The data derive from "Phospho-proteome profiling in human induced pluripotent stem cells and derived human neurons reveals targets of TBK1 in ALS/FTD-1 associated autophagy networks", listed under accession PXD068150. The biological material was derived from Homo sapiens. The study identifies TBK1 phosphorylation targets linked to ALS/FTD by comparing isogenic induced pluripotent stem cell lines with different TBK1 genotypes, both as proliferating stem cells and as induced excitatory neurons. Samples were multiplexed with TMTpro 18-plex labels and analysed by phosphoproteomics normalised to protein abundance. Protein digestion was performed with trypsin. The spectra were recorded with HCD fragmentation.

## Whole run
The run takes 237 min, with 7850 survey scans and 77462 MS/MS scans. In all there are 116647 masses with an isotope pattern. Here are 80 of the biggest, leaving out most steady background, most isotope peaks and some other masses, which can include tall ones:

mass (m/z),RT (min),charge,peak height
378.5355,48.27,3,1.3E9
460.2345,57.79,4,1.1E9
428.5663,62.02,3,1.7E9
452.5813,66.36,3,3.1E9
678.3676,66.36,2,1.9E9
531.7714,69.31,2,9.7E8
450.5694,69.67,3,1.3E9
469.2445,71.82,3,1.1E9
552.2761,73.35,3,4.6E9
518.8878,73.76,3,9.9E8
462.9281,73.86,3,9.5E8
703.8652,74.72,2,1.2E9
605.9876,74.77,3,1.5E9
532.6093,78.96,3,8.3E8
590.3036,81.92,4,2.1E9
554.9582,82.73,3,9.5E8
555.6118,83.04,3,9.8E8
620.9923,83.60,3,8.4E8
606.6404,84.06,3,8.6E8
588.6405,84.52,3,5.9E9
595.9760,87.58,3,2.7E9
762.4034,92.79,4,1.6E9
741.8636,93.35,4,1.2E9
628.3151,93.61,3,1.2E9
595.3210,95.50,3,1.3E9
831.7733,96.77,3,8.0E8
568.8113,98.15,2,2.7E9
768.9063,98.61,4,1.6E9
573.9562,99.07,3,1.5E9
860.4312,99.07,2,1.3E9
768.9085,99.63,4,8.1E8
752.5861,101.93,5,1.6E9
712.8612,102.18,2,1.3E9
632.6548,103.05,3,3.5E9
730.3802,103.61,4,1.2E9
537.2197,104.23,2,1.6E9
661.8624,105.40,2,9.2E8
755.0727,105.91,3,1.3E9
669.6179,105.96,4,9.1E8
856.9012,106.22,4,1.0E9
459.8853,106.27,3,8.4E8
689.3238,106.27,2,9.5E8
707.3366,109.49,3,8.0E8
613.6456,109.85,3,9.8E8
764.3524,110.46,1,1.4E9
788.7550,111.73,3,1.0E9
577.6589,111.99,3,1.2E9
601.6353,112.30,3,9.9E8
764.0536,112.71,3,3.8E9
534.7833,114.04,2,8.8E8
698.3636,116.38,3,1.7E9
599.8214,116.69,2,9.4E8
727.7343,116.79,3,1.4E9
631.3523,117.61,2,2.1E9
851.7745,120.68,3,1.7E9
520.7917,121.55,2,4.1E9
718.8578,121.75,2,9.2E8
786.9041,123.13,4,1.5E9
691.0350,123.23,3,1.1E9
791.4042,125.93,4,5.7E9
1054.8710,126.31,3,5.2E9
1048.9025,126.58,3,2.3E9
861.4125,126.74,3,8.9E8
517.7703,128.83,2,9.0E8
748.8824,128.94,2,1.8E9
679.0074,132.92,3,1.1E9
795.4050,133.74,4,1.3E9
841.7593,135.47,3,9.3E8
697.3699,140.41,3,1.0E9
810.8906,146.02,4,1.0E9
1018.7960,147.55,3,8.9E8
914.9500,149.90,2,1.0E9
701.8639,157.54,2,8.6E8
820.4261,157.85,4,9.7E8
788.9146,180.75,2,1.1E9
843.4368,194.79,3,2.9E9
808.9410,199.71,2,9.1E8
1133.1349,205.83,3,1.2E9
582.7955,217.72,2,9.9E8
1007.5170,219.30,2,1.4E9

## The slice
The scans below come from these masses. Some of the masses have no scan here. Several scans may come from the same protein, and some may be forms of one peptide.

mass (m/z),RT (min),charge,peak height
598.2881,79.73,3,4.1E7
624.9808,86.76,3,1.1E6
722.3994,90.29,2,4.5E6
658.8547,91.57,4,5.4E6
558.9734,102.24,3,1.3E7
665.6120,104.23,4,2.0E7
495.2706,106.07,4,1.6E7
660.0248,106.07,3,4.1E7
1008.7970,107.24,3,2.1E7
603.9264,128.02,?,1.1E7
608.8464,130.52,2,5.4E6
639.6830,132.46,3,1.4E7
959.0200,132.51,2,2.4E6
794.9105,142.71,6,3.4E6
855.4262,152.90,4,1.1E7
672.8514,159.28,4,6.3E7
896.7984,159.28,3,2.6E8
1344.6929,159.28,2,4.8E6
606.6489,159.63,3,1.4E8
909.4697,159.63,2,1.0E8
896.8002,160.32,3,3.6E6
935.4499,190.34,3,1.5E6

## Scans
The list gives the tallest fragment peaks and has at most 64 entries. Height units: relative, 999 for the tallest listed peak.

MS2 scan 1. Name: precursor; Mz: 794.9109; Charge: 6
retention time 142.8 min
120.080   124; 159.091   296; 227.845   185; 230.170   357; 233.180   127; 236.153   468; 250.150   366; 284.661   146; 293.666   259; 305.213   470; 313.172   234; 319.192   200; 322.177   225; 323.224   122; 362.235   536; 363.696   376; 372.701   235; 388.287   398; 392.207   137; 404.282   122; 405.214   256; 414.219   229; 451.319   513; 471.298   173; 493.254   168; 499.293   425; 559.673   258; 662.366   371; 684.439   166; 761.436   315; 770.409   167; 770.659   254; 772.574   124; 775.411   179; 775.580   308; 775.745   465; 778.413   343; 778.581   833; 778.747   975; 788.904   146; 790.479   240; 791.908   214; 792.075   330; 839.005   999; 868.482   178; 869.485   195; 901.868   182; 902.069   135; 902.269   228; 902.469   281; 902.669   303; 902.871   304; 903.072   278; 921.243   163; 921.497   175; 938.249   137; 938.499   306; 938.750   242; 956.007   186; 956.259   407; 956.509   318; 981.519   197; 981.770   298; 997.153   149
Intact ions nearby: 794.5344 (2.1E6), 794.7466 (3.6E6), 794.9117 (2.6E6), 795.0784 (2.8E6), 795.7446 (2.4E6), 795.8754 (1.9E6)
What each peak is: [(451.319, "y1"), (684.439, "y6++"), (790.479, "y8++"), (839.005, "y9++"), (559.673, "y9+++"), (362.235, "b1"), (499.293, "b2"), (250.150, "b2++"), (293.666, "b3++"), (322.177, "b4++"), (284.661, "b3-H2O++"), (313.172, "b4-H2O++"), (363.696, "b5-H3PO4++"), (414.219, "b6-H3PO4++"), (493.254, "b8-H3PO4++"), (471.298, "a2"), (778.413, "precursor-H3PO4^6"), (791.908, "precursor-NH3^6"), (159.091, "imm. W"), (305.213, "intact tag"), (778.581, "precursor-H3PO4^6 iso1"), (778.747, "precursor-H3PO4^6 iso2"), (792.075, "precursor-NH3^6 iso1")]
Candidates:
1. (tmtpro)-GHSGT(ph)TASGGENEREDLEQEWK(tmtpro)PPDEELIK(tmtpro)K(tmtpro) with an M+1 precursor [35%]
2. (tmtpro)-GHS(ph)GTTASGGENEREDLEQEWK(tmtpro)PPDEELIK(tmtpro)K(tmtpro) with an M+1 precursor [30%]
3. (tmtpro)-GHSGTT(ph)ASGGENEREDLEQEWK(tmtpro)PPDEELIK(tmtpro)K(tmtpro) with an M+1 precursor [20%]
4. none of these [15%]
The doubt is over which residue is modified.
Protein: La-related protein 6 (LARP6, Q9BRS8)

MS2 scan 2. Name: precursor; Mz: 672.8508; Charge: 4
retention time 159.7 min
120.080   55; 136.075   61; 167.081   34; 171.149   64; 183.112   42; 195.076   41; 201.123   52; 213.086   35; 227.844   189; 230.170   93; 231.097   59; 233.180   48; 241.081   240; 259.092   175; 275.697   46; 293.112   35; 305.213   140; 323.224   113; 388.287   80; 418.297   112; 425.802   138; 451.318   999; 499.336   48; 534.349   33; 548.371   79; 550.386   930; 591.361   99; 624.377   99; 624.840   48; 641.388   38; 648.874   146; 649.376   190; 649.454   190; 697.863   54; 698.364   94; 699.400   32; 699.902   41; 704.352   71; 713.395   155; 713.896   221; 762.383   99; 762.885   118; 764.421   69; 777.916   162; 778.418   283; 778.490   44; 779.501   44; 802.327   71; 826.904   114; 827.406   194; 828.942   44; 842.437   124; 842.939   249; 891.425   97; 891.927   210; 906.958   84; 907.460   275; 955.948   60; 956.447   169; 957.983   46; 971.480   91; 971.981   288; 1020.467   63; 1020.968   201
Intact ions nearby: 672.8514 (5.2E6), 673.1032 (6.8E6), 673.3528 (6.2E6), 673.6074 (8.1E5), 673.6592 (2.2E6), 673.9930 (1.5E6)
What each peak is: [(451.318, "y1"), (550.386, "y2"), (275.697, "y2++"), (649.454, "y3"), (778.490, "y4"), (418.297, "b1"), (425.802, "b2++"), (499.336, "b3++"), (697.863, "b6++"), (762.383, "b7++"), (826.904, "b8++"), (891.425, "b9++"), (955.948, "b10++"), (1020.467, "b11++"), (591.361, "b5-H3PO4++"), (648.874, "b6-H3PO4++"), (713.395, "b7-H3PO4++"), (777.916, "b8-H3PO4++"), (842.437, "b9-H3PO4++"), (906.958, "b10-H3PO4++"), (971.480, "b11-H3PO4++"), (231.097, "internal-EE-CO"), (241.081, "internal-EE-H2O"), (259.092, "internal-EE"), (120.080, "imm. F"), (305.213, "intact tag"), (649.376, "b6-H3PO4++ iso1"), (713.896, "b7-H3PO4++ iso1"), (762.885, "b7++ iso1"), (778.418, "b8-H3PO4++ iso1"), (827.406, "b8++ iso1"), (842.939, "b9-H3PO4++ iso1")]
Candidates:
1. (tmtpro)-LK(tmtpro)FS(ph)DDEEEEEVVK(tmtpro) [99%]
Protein: Protein PRRC2B (PRRC2B, Q5JSZ5)

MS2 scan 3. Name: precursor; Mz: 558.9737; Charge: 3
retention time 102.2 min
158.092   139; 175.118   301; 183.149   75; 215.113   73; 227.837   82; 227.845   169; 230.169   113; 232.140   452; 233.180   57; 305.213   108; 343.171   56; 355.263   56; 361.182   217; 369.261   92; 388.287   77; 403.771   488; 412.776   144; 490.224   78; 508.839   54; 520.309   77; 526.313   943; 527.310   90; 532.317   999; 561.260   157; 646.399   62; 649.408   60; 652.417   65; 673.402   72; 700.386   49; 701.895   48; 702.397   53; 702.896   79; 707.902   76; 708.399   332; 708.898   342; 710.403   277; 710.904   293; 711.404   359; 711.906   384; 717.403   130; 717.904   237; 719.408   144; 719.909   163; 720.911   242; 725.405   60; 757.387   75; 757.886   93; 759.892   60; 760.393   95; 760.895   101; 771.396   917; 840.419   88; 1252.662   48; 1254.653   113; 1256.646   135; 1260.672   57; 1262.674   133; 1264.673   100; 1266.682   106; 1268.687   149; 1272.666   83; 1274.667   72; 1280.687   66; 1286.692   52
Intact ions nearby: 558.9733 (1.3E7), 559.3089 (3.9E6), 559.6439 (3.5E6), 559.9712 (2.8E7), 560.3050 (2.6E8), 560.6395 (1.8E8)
What each peak is: [(175.118, "y1"), (232.140, "y2"), (361.182, "y3"), (490.224, "y4"), (561.260, "y5"), (771.396, "y7"), (369.261, "b1++"), (158.092, "y1-NH3"), (215.113, "y2-NH3"), (343.171, "y3-H2O"), (840.419, "y8-H3PO4"), (403.771, "b2-H3PO4++"), (508.839, "b4-H3PO4++"), (673.402, "b7-H3PO4++"), (526.313, "precursor-H3PO4+++"), (305.213, "intact tag")]
Candidates:
1. (tmtpro)-K(tmtpro)S(ph)PLAEEGR [99%]
Protein: La-related protein 6 (LARP6, Q9BRS8)

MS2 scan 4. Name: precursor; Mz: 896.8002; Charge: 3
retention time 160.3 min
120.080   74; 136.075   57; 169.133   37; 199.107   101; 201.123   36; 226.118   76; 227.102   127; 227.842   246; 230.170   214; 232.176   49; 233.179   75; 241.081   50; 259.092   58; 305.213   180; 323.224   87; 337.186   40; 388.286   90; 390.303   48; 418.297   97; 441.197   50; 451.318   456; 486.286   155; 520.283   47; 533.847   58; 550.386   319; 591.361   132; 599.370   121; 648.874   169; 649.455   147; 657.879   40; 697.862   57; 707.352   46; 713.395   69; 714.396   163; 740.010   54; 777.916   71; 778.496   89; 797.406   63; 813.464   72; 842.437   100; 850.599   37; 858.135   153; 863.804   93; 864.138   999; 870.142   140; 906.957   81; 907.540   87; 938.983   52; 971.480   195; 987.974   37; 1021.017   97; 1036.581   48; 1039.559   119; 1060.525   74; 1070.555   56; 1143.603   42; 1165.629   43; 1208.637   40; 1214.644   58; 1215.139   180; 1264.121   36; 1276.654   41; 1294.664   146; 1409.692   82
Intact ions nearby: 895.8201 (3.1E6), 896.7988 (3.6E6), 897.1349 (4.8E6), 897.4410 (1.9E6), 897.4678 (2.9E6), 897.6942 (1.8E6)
Same neutral mass as scan 2, at another charge. Shared peaks include scan 2's b1, b6++, y1, y2, y3 and y4.
What each peak is: [(451.318, "y1"), (550.386, "y2"), (649.455, "y3"), (778.496, "y4"), (907.540, "y5"), (1036.581, "y6"), (1165.629, "y7"), (1294.664, "y8"), (1409.692, "y9"), (418.297, "b1"), (850.599, "b2"), (697.862, "b6++"), (1276.654, "y8-H2O"), (533.847, "b4-H3PO4++"), (591.361, "b5-H3PO4++"), (648.874, "b6-H3PO4++"), (713.395, "b7-H3PO4++"), (777.916, "b8-H3PO4++"), (842.437, "b9-H3PO4++"), (906.957, "b10-H3PO4++"), (971.480, "b11-H3PO4++"), (1021.017, "b12-H3PO4++"), (1070.555, "b13-H3PO4++"), (390.303, "a1"), (864.138, "precursor-H3PO4+++"), (241.081, "internal-EE-H2O"), (259.092, "internal-EE"), (120.080, "imm. F"), (305.213, "intact tag")]
Candidates:
1. (tmtpro)-LK(tmtpro)FS(ph)DDEEEEEVVK(tmtpro) [99%]
Protein: Protein PRRC2B (PRRC2B, Q5JSZ5)

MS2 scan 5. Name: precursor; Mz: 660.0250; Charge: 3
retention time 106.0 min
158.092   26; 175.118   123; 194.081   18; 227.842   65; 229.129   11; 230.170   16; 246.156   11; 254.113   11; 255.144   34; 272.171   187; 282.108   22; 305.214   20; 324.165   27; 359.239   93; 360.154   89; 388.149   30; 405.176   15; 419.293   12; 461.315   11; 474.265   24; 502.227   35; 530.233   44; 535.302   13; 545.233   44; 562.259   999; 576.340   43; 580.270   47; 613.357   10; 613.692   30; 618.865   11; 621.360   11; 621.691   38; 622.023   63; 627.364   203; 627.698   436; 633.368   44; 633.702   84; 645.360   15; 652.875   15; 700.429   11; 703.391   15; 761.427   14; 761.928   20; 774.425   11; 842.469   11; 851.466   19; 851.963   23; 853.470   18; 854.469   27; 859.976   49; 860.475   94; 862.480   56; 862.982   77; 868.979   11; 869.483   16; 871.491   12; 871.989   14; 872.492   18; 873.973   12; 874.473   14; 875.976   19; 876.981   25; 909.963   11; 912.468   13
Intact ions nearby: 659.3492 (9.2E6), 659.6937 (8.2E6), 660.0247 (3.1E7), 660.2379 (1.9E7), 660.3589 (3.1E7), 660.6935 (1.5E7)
What each peak is: [(175.118, "y1"), (246.156, "y2"), (359.239, "y3"), (474.265, "y4"), (461.315, "b1"), (576.340, "b2"), (158.092, "y1-NH3"), (229.129, "y2-NH3"), (652.875, "y9-H3PO4++"), (645.360, "b3-H3PO4"), (761.427, "b8-H3PO4++"), (627.364, "precursor-H3PO4+++"), (305.214, "intact tag"), (627.698, "precursor-H3PO4+++ iso1"), (761.928, "b8-H3PO4++ iso1")]
Candidates:
1. (tmtpro)-RDS(ph)ISK(tmtpro)EDLAR [60%]
2. (tmtpro)-RDSIS(ph)K(tmtpro)EDLAR [40%]
The doubt is over which residue is modified.
Protein: Pantothenate kinase 1 (PANK1, Q8TE04)

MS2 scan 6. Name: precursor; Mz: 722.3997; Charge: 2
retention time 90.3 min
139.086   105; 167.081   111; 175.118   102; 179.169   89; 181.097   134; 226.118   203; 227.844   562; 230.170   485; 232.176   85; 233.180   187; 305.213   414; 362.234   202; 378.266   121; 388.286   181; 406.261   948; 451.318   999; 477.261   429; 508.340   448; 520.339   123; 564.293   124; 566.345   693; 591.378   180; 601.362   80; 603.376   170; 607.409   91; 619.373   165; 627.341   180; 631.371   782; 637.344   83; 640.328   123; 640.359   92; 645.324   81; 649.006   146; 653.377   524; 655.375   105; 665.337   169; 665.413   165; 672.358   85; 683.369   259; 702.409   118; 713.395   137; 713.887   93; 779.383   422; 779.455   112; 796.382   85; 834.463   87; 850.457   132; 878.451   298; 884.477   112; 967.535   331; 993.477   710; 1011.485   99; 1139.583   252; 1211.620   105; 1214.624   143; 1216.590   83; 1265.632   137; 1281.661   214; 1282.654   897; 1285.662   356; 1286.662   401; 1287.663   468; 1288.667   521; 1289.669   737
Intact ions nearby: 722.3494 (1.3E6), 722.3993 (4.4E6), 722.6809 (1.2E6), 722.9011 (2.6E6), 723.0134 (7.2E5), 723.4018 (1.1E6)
What each peak is: [(451.318, "y1"), (566.345, "y2"), (665.413, "y3"), (779.455, "y4"), (967.535, "y6"), (362.234, "b1"), (477.261, "b2"), (564.293, "b3"), (665.337, "b4"), (779.383, "b5"), (878.451, "b6"), (993.477, "b7"), (637.344, "a4"), (850.457, "a6"), (713.395, "precursor-H2O++"), (713.887, "precursor-NH3++"), (305.213, "intact tag")]
Candidates:
1. (tmtpro)-GDSTNVDK(tmtpro) [99%]
Protein: Pantothenate kinase 1 (PANK1, Q8TE04)

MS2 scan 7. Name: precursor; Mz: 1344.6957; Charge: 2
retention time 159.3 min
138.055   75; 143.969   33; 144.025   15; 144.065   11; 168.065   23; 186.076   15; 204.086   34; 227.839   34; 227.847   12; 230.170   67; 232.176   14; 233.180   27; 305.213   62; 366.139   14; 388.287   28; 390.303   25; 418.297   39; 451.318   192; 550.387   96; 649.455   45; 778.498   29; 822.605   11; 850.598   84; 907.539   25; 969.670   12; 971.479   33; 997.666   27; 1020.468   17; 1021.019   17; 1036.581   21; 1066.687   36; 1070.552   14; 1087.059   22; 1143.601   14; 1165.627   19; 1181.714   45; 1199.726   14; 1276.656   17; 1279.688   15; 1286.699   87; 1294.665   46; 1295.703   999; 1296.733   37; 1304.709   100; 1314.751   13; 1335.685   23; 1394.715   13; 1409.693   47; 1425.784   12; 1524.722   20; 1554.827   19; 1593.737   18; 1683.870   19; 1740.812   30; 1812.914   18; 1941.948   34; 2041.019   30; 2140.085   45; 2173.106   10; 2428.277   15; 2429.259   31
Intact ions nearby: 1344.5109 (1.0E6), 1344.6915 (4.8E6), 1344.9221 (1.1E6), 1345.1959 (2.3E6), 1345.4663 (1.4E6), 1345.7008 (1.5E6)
The same neutral mass as scan 4, at another charge. Recurring here: that scan's y2, y3, y4, y5, y6, y7, y8 and y9.
What each peak is: [(451.318, "y1"), (550.387, "y2"), (649.455, "y3"), (778.498, "y4"), (907.539, "y5"), (1036.581, "y6"), (1165.627, "y7"), (1294.665, "y8"), (1409.693, "y9"), (1524.722, "y10"), (418.297, "b1"), (850.598, "b2"), (997.666, "b3"), (1279.688, "b5"), (1394.715, "b6"), (1020.468, "b11++"), (1276.656, "y8-H2O"), (1593.737, "y11-H3PO4"), (1740.812, "y12-H3PO4"), (2173.106, "y13-H3PO4"), (1087.059, "y13-H3PO4++"), (1066.687, "b4-H3PO4"), (1181.714, "b5-H3PO4"), (1296.733, "b6-H3PO4"), (1425.784, "b7-H3PO4"), (1554.827, "b8-H3PO4"), (1683.870, "b9-H3PO4"), (1812.914, "b10-H3PO4"), (1941.948, "b11-H3PO4"), (971.479, "b11-H3PO4++"), (2041.019, "b12-H3PO4"), (1021.019, "b12-H3PO4++"), (2140.085, "b13-H3PO4"), (1070.552, "b13-H3PO4++"), (390.303, "a1"), (822.605, "a2"), (969.670, "a3"), (1295.703, "precursor-H3PO4++"), (1335.685, "precursor-H2O++"), (305.213, "intact tag")]
Candidates:
1. (tmtpro)-LK(tmtpro)FS(ph)DDEEEEEVVK(tmtpro) [99%]
Protein: Protein PRRC2B (PRRC2B, Q5JSZ5)

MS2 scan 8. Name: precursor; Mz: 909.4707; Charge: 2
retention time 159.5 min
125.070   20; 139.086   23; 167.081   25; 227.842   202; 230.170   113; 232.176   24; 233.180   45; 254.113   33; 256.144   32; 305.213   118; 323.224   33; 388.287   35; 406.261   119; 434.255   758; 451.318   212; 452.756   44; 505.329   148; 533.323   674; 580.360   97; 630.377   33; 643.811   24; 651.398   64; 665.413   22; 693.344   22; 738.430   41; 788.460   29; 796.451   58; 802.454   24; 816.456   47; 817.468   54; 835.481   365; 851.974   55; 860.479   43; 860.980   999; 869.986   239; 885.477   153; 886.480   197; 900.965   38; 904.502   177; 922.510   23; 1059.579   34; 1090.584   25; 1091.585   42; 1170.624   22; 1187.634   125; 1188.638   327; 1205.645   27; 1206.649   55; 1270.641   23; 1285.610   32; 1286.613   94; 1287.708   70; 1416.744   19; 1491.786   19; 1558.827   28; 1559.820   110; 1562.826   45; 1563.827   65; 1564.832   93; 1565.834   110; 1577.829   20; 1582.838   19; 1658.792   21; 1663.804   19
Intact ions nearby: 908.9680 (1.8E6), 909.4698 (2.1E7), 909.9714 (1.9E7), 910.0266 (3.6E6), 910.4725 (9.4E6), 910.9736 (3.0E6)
What each peak is: [(451.318, "y1"), (580.360, "y2"), (651.398, "y3"), (738.430, "y4"), (835.481, "y5"), (1285.610, "y8"), (434.255, "b1"), (533.323, "b2"), (630.377, "b3"), (816.456, "b4"), (817.468, "y5-H2O"), (904.502, "y6-H3PO4"), (452.756, "y6-H3PO4++"), (1090.584, "y7-H3PO4"), (1187.634, "y8-H3PO4"), (885.477, "b5-H3PO4"), (406.261, "a1"), (505.329, "a2"), (788.460, "a4"), (860.479, "precursor-H3PO4++"), (305.213, "intact tag")]
Candidates:
1. (tmtpro)-EVPWS(ph)PSAEK(tmtpro) [99%]
Protein: Protein PRRC2B (PRRC2B, Q5JSZ5)

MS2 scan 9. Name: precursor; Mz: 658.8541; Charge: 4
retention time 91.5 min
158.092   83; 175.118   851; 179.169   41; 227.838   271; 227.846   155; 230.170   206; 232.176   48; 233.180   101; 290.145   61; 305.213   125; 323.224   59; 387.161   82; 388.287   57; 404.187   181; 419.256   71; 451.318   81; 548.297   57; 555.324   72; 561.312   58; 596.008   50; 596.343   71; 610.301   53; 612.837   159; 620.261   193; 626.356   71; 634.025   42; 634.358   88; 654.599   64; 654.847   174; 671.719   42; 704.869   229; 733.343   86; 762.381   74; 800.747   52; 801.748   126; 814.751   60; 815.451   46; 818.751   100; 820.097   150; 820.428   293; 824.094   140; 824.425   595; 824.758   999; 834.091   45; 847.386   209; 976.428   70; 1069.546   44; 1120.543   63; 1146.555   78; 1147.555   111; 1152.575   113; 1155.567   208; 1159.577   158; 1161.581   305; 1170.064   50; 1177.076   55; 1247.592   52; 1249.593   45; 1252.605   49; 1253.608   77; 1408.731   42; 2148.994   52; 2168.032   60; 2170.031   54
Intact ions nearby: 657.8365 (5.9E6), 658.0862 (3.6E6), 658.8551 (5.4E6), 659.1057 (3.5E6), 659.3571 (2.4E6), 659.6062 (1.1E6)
What each peak is: [(175.118, "y1"), (290.145, "y2"), (404.187, "y3"), (620.261, "y5"), (733.343, "y6"), (847.386, "y7"), (976.428, "y8"), (1408.731, "y9"), (704.869, "y9++"), (762.381, "y10++"), (419.256, "b1"), (548.297, "b2"), (555.324, "b4++"), (612.837, "b5++"), (596.008, "b7+++"), (634.025, "b8+++"), (671.719, "b9+++"), (820.097, "b13+++"), (158.092, "y1-NH3"), (387.161, "y3-NH3"), (654.599, "precursor-NH3++++"), (305.213, "intact tag"), (596.343, "b7+++ iso1"), (634.358, "b8+++ iso1"), (654.847, "precursor-NH3++++ iso1"), (820.428, "b13+++ iso1")]
Candidates:
1. (tmtpro)-NEK(tmtpro)EDK(tmtpro)ENISENDR [99%]
Protein: PHD finger protein 20 (PHF20, Q9BVI0)

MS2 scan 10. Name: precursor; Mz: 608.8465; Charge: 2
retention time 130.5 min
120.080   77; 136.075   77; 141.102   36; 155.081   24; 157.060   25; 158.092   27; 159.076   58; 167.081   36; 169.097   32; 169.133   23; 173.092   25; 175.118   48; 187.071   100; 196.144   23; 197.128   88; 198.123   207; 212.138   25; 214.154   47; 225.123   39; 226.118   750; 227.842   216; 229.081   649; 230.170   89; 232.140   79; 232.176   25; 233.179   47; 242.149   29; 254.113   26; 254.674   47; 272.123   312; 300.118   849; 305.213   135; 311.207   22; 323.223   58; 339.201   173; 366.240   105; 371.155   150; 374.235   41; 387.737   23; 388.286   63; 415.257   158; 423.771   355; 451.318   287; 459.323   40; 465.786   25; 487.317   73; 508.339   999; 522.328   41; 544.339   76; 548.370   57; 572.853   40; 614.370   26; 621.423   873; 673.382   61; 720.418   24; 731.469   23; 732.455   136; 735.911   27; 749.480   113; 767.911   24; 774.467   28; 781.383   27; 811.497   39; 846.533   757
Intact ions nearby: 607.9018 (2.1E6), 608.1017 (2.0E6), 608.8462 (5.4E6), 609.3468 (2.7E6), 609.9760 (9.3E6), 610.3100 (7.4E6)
What each peak is: [(451.318, "y1"), (508.339, "y2"), (621.423, "y3"), (749.480, "y4"), (846.533, "y5"), (423.771, "y5++"), (229.081, "b2"), (300.118, "b3"), (371.155, "b4"), (731.469, "y4-H2O"), (732.455, "y4-NH3"), (415.257, "y5-NH3++"), (272.123, "a3"), (141.102, "internal-AP-CO"), (159.076, "internal-DA-CO"), (169.097, "internal-AP"), (187.071, "internal-DA"), (198.123, "internal-PQ-CO"), (214.154, "internal-QL-CO"), (226.118, "internal-PQ"), (242.149, "internal-QL"), (339.201, "internal-PQL"), (305.213, "intact tag")]
Candidates:
1. (ac)-ADAAPQLGK(tmtpro) [99%]
Protein: m7GpppX diphosphatase (DCPS, Q96C86)

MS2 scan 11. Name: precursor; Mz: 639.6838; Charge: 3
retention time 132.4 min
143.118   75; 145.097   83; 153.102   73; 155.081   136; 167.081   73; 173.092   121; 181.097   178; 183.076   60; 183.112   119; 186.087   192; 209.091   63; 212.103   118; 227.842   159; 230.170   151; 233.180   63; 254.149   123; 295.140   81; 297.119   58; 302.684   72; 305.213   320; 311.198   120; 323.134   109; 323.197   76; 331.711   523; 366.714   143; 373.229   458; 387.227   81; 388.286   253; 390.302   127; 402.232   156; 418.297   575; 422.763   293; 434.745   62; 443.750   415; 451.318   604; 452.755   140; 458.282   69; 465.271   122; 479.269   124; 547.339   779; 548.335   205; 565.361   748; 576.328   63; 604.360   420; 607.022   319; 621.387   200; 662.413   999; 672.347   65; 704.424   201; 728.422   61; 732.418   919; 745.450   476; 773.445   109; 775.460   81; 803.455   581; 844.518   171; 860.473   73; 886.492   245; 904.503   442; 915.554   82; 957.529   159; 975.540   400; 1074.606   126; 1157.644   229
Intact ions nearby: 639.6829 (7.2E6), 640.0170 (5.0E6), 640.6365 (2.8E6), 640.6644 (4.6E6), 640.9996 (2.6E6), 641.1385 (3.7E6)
What each peak is: [(451.318, "y1"), (565.361, "y2"), (662.413, "y3"), (331.711, "y3++"), (418.297, "b1"), (547.339, "b2"), (604.360, "b3"), (732.418, "b4"), (803.455, "b5"), (904.503, "b6"), (975.540, "b7"), (1074.606, "b8"), (548.335, "y2-NH3"), (323.197, "y3-NH3++"), (745.450, "y4-H3PO4"), (373.229, "y4-H3PO4++"), (844.518, "y5-H3PO4"), (422.763, "y5-H3PO4++"), (915.554, "y6-H3PO4"), (458.282, "y6-H3PO4++"), (886.492, "b6-H2O"), (957.529, "b7-H2O"), (1157.644, "b9-H3PO4"), (390.302, "a1"), (704.424, "a4"), (775.460, "a5"), (607.022, "precursor-H3PO4+++"), (145.097, "internal-AT-CO"), (155.081, "internal-AT-H2O"), (173.092, "internal-AT"), (186.087, "internal-GQ"), (212.103, "internal-PN"), (305.213, "intact tag")]
Candidates:
1. (tmtpro)-LEGQATAVT(ph)PNK(tmtpro) [99%]
Protein: Oxysterol-binding protein-related protein 11 (OSBPL11, Q9BXB4)

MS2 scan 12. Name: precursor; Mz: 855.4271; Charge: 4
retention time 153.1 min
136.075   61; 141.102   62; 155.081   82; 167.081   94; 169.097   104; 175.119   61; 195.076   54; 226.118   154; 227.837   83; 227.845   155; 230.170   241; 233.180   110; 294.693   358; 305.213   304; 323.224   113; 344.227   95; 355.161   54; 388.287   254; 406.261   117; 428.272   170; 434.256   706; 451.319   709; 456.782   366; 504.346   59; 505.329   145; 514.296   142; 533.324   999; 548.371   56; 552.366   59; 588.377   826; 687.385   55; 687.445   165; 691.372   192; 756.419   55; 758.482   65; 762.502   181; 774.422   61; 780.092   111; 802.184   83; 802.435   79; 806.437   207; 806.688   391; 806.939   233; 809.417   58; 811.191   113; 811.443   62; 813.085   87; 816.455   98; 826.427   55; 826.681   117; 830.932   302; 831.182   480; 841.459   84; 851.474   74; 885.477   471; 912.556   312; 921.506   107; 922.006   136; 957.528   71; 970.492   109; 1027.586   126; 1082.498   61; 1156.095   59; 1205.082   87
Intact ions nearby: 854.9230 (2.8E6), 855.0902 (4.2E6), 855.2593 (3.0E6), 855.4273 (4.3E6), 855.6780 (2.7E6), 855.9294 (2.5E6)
Compared with scan 8, this peptide measures about 1600.75 Da heavier. Shared peaks include scan 8's b1, b2, b4 and y1.
What each peak is: [(451.319, "y1"), (588.377, "y2"), (294.693, "y2++"), (687.445, "y3"), (344.227, "y3++"), (758.482, "y4"), (428.272, "y5++"), (912.556, "y6"), (456.782, "y6++"), (1027.586, "y7"), (514.296, "y7++"), (691.372, "y10++"), (434.256, "b1"), (533.324, "b2"), (816.455, "b4"), (885.477, "b5-H2O"), (851.474, "b10-H3PO4++"), (970.492, "b12-H3PO4++"), (1205.082, "b16-H3PO4++"), (406.261, "a1"), (505.329, "a2"), (830.932, "precursor-H3PO4++++"), (141.102, "internal-PA-CO"), (155.081, "internal-GP"), (169.097, "internal-PA"), (226.118, "internal-PQ"), (355.161, "internal-PQE"), (504.346, "internal-K(tmtpro)A"), (305.213, "intact tag"), (831.182, "precursor-H3PO4++++ iso1")]
Candidates:
1. (tmtpro)-EVPWSPS(ph)AEK(tmtpro)AS(ph)PQEN(deam)GPAVHK(tmtpro) [90%]
Protein: Protein PRRC2B (PRRC2B, Q5JSZ5)

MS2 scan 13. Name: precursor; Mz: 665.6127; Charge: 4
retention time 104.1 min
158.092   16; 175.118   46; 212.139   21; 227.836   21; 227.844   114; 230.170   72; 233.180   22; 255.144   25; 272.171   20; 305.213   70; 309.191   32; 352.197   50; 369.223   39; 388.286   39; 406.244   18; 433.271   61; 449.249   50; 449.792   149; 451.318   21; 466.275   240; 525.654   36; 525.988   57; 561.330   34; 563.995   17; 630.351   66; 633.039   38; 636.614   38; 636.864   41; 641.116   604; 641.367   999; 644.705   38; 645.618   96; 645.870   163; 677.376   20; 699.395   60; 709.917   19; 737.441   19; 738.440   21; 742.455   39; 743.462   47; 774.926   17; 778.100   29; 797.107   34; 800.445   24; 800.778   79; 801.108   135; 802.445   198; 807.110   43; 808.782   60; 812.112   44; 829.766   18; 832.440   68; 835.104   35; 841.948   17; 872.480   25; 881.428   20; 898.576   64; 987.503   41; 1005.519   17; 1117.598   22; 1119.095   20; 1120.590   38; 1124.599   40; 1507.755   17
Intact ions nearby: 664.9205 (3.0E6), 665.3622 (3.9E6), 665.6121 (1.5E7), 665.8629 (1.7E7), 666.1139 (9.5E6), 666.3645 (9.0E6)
What each peak is: [(175.118, "y1"), (272.171, "y2"), (369.223, "y3"), (466.275, "y4"), (898.576, "y5"), (449.792, "y5++"), (525.654, "y8+++"), (563.995, "y9+++"), (644.705, "y11+++"), (433.271, "b1"), (561.330, "b2"), (881.428, "b9++"), (158.092, "y1-NH3"), (255.144, "y2-NH3"), (352.197, "y3-NH3"), (449.249, "y4-NH3"), (630.351, "b3-H3PO4"), (872.480, "b5-H3PO4"), (987.503, "b6-H3PO4"), (774.926, "b8-H3PO4++"), (832.440, "b9-H3PO4++"), (641.116, "precursor-H3PO4++++"), (677.376, "internal-EDK(tmtpro)"), (305.213, "intact tag"), (525.988, "y8+++ iso1"), (641.367, "precursor-H3PO4++++ iso1")]
Candidates:
1. (tmtpro)-QQS(ph)IEDK(tmtpro)EDK(tmtpro)PPPR [99%]
Protein: Protein PRRC2B (PRRC2B, Q5JSZ5)

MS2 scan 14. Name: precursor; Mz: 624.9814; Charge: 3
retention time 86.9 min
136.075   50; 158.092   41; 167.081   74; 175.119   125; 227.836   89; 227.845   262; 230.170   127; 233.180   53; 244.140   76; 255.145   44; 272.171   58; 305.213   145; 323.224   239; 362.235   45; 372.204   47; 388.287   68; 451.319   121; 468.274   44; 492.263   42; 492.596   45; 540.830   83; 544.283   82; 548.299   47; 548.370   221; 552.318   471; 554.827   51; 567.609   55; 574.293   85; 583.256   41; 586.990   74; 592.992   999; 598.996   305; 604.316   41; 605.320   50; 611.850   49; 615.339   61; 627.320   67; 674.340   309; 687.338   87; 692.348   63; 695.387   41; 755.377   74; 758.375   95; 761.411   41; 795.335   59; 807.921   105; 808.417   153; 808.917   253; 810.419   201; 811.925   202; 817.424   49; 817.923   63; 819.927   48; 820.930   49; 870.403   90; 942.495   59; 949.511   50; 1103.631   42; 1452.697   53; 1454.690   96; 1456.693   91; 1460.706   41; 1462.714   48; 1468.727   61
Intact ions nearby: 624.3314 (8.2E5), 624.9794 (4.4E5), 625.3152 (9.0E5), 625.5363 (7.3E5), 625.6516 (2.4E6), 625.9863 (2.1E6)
What each peak is: [(175.119, "y1"), (272.171, "y2"), (687.338, "y6"), (758.375, "y7"), (695.387, "b4"), (158.092, "y1-NH3"), (255.145, "y2-NH3"), (305.213, "intact tag")]
Candidates:
1. (tmtpro)-TSTTSSM(ox)VASAEQPR [90%]
Protein: Protein phosphatase inhibitor 2 family member B (PPP1R2B, Q6NXS1) (or a close relative)

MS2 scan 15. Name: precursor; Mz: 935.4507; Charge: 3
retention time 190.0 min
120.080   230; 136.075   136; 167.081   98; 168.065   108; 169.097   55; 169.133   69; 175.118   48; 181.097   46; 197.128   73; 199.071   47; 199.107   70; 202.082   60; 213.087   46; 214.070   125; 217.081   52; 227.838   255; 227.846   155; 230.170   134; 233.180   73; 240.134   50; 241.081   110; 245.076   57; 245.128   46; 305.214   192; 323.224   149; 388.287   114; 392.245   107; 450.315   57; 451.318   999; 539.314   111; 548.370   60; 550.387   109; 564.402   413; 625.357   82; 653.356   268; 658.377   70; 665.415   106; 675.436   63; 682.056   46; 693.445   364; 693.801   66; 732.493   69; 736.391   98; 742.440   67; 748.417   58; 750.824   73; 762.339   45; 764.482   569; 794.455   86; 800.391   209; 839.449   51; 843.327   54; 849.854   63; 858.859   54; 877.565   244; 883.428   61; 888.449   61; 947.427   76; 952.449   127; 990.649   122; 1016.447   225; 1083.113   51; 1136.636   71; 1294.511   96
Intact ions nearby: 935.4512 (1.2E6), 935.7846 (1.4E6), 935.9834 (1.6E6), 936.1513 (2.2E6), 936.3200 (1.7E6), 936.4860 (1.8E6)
What each peak is: [(451.318, "y1"), (564.402, "y2"), (693.445, "y3"), (764.482, "y4"), (877.565, "y5"), (990.649, "y6"), (392.245, "b1"), (539.314, "b2"), (653.356, "b3"), (800.391, "b4"), (947.427, "b5"), (675.436, "y3-H2O"), (736.391, "b4-CH4SO"), (883.428, "b5-CH4SO"), (1016.447, "b6-H3PO4"), (1294.511, "b8-H2O"), (625.357, "a3"), (181.097, "internal-PT-H2O"), (199.071, "internal-SE-H2O"), (199.107, "internal-PT"), (202.082, "internal-NS"), (217.081, "internal-SE"), (120.080, "imm. F"), (305.214, "intact tag")]
Candidates:
1. (tmtpro)-SFNM(ox)M(ox)S(ph)PTGDNSELLAEIK(tmtpro) [98%]
Protein: Espin (ESPN, B1AK53)

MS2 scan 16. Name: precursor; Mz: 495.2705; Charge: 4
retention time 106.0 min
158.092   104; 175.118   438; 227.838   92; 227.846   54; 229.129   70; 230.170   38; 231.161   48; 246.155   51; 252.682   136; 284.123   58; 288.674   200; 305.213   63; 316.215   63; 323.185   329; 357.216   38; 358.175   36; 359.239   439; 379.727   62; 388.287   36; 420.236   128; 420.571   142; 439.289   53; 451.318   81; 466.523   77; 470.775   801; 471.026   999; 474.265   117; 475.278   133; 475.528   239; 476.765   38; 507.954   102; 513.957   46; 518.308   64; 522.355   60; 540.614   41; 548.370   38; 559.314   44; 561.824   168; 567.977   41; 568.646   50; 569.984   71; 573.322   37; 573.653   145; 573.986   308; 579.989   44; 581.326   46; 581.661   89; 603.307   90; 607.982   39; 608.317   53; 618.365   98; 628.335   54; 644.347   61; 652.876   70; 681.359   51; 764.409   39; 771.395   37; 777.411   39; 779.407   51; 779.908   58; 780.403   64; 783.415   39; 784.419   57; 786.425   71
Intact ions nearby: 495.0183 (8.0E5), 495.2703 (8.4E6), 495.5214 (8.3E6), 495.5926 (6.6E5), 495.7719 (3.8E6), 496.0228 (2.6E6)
What each peak is: [(175.118, "y1"), (246.155, "y2"), (359.239, "y3"), (474.265, "y4"), (603.307, "y5"), (518.308, "y6++"), (561.824, "y7++"), (618.365, "y8++"), (231.161, "b1++"), (288.674, "b2++"), (540.614, "b8+++"), (158.092, "y1-NH3"), (229.129, "y2-NH3"), (652.876, "y9-H3PO4++"), (559.314, "b2-NH3"), (323.185, "b3-H3PO4++"), (379.727, "b4-H3PO4++"), (470.775, "precursor-H3PO4++++"), (764.409, "internal-SK(tmtpro)ED"), (305.213, "intact tag"), (471.026, "precursor-H3PO4++++ iso1")]
Candidates:
1. (tmtpro)-RDS(ph)ISK(tmtpro)EDLAR [99%]
Protein: Pantothenate kinase 1 (PANK1, Q8TE04)

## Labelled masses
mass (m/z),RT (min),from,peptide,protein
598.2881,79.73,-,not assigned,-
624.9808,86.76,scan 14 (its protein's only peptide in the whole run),(tmtpro)-TSTTSSM(ox)VASAEQPR,PPP1R2B (or a close relative) (rests on one peptide)
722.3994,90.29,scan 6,(tmtpro)-GDSTNVDK(tmtpro),PANK1
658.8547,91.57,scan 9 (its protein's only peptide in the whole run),(tmtpro)-NEK(tmtpro)EDK(tmtpro)ENISENDR,PHF20 (rests on one peptide)
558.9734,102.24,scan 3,(tmtpro)-K(tmtpro)S(ph)PLAEEGR,LARP6
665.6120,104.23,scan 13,(tmtpro)-QQS(ph)IEDK(tmtpro)EDK(tmtpro)PPPR,PRRC2B
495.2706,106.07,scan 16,(tmtpro)-RDS(ph)ISK(tmtpro)EDLAR,PANK1
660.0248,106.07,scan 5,(tmtpro)-RDS(ph)ISK(tmtpro)EDLAR (site uncertain),PANK1
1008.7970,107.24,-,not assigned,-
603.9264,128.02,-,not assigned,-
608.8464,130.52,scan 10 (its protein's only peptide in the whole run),(ac)-ADAAPQLGK(tmtpro),DCPS (rests on one peptide)
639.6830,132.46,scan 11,(tmtpro)-LEGQATAVT(ph)PNK(tmtpro),OSBPL11
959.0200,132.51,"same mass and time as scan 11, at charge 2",(tmtpro)-LEGQATAVT(ph)PNK(tmtpro),OSBPL11
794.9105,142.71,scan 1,(tmtpro)-GHSGT(ph)TASGGENEREDLEQEWK(tmtpro)PPDEELIK(tmtpro)K(tmtpro) with an M+1 precursor (site uncertain),LARP6
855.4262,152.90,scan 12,(tmtpro)-EVPWSPS(ph)AEK(tmtpro)AS(ph)PQEN(deam)GPAVHK(tmtpro),PRRC2B
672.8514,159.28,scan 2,(tmtpro)-LK(tmtpro)FS(ph)DDEEEEEVVK(tmtpro),PRRC2B
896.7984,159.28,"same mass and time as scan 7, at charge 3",(tmtpro)-LK(tmtpro)FS(ph)DDEEEEEVVK(tmtpro),PRRC2B
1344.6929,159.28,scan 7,(tmtpro)-LK(tmtpro)FS(ph)DDEEEEEVVK(tmtpro),PRRC2B
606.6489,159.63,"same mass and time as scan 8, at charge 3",(tmtpro)-EVPWS(ph)PSAEK(tmtpro),PRRC2B
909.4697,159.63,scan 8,(tmtpro)-EVPWS(ph)PSAEK(tmtpro),PRRC2B
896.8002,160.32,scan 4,(tmtpro)-LK(tmtpro)FS(ph)DDEEEEEVVK(tmtpro),PRRC2B
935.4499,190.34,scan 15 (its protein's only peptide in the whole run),(tmtpro)-SFNM(ox)M(ox)S(ph)PTGDNSELLAEIK(tmtpro),ESPN (rests on one peptide)

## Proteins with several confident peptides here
- Scans 1 and 3: 2 peptides of La-related protein 6 (LARP6, Q9BRS8). These scans cover residues 65-95 and 395-403 of its 491 residues.
- Scans 2, 4, 7, 8, 12 and 13: 4 peptides of Protein PRRC2B (PRRC2B, Q5JSZ5). These scans cover residues 385-398, 478-491 and 552-573 of its 2229 residues.
- Scans 5, 6 and 16: 2 peptides of Pantothenate kinase 1 (PANK1, Q8TE04). These scans cover residues 466-473 and 506-516 of its 598 residues.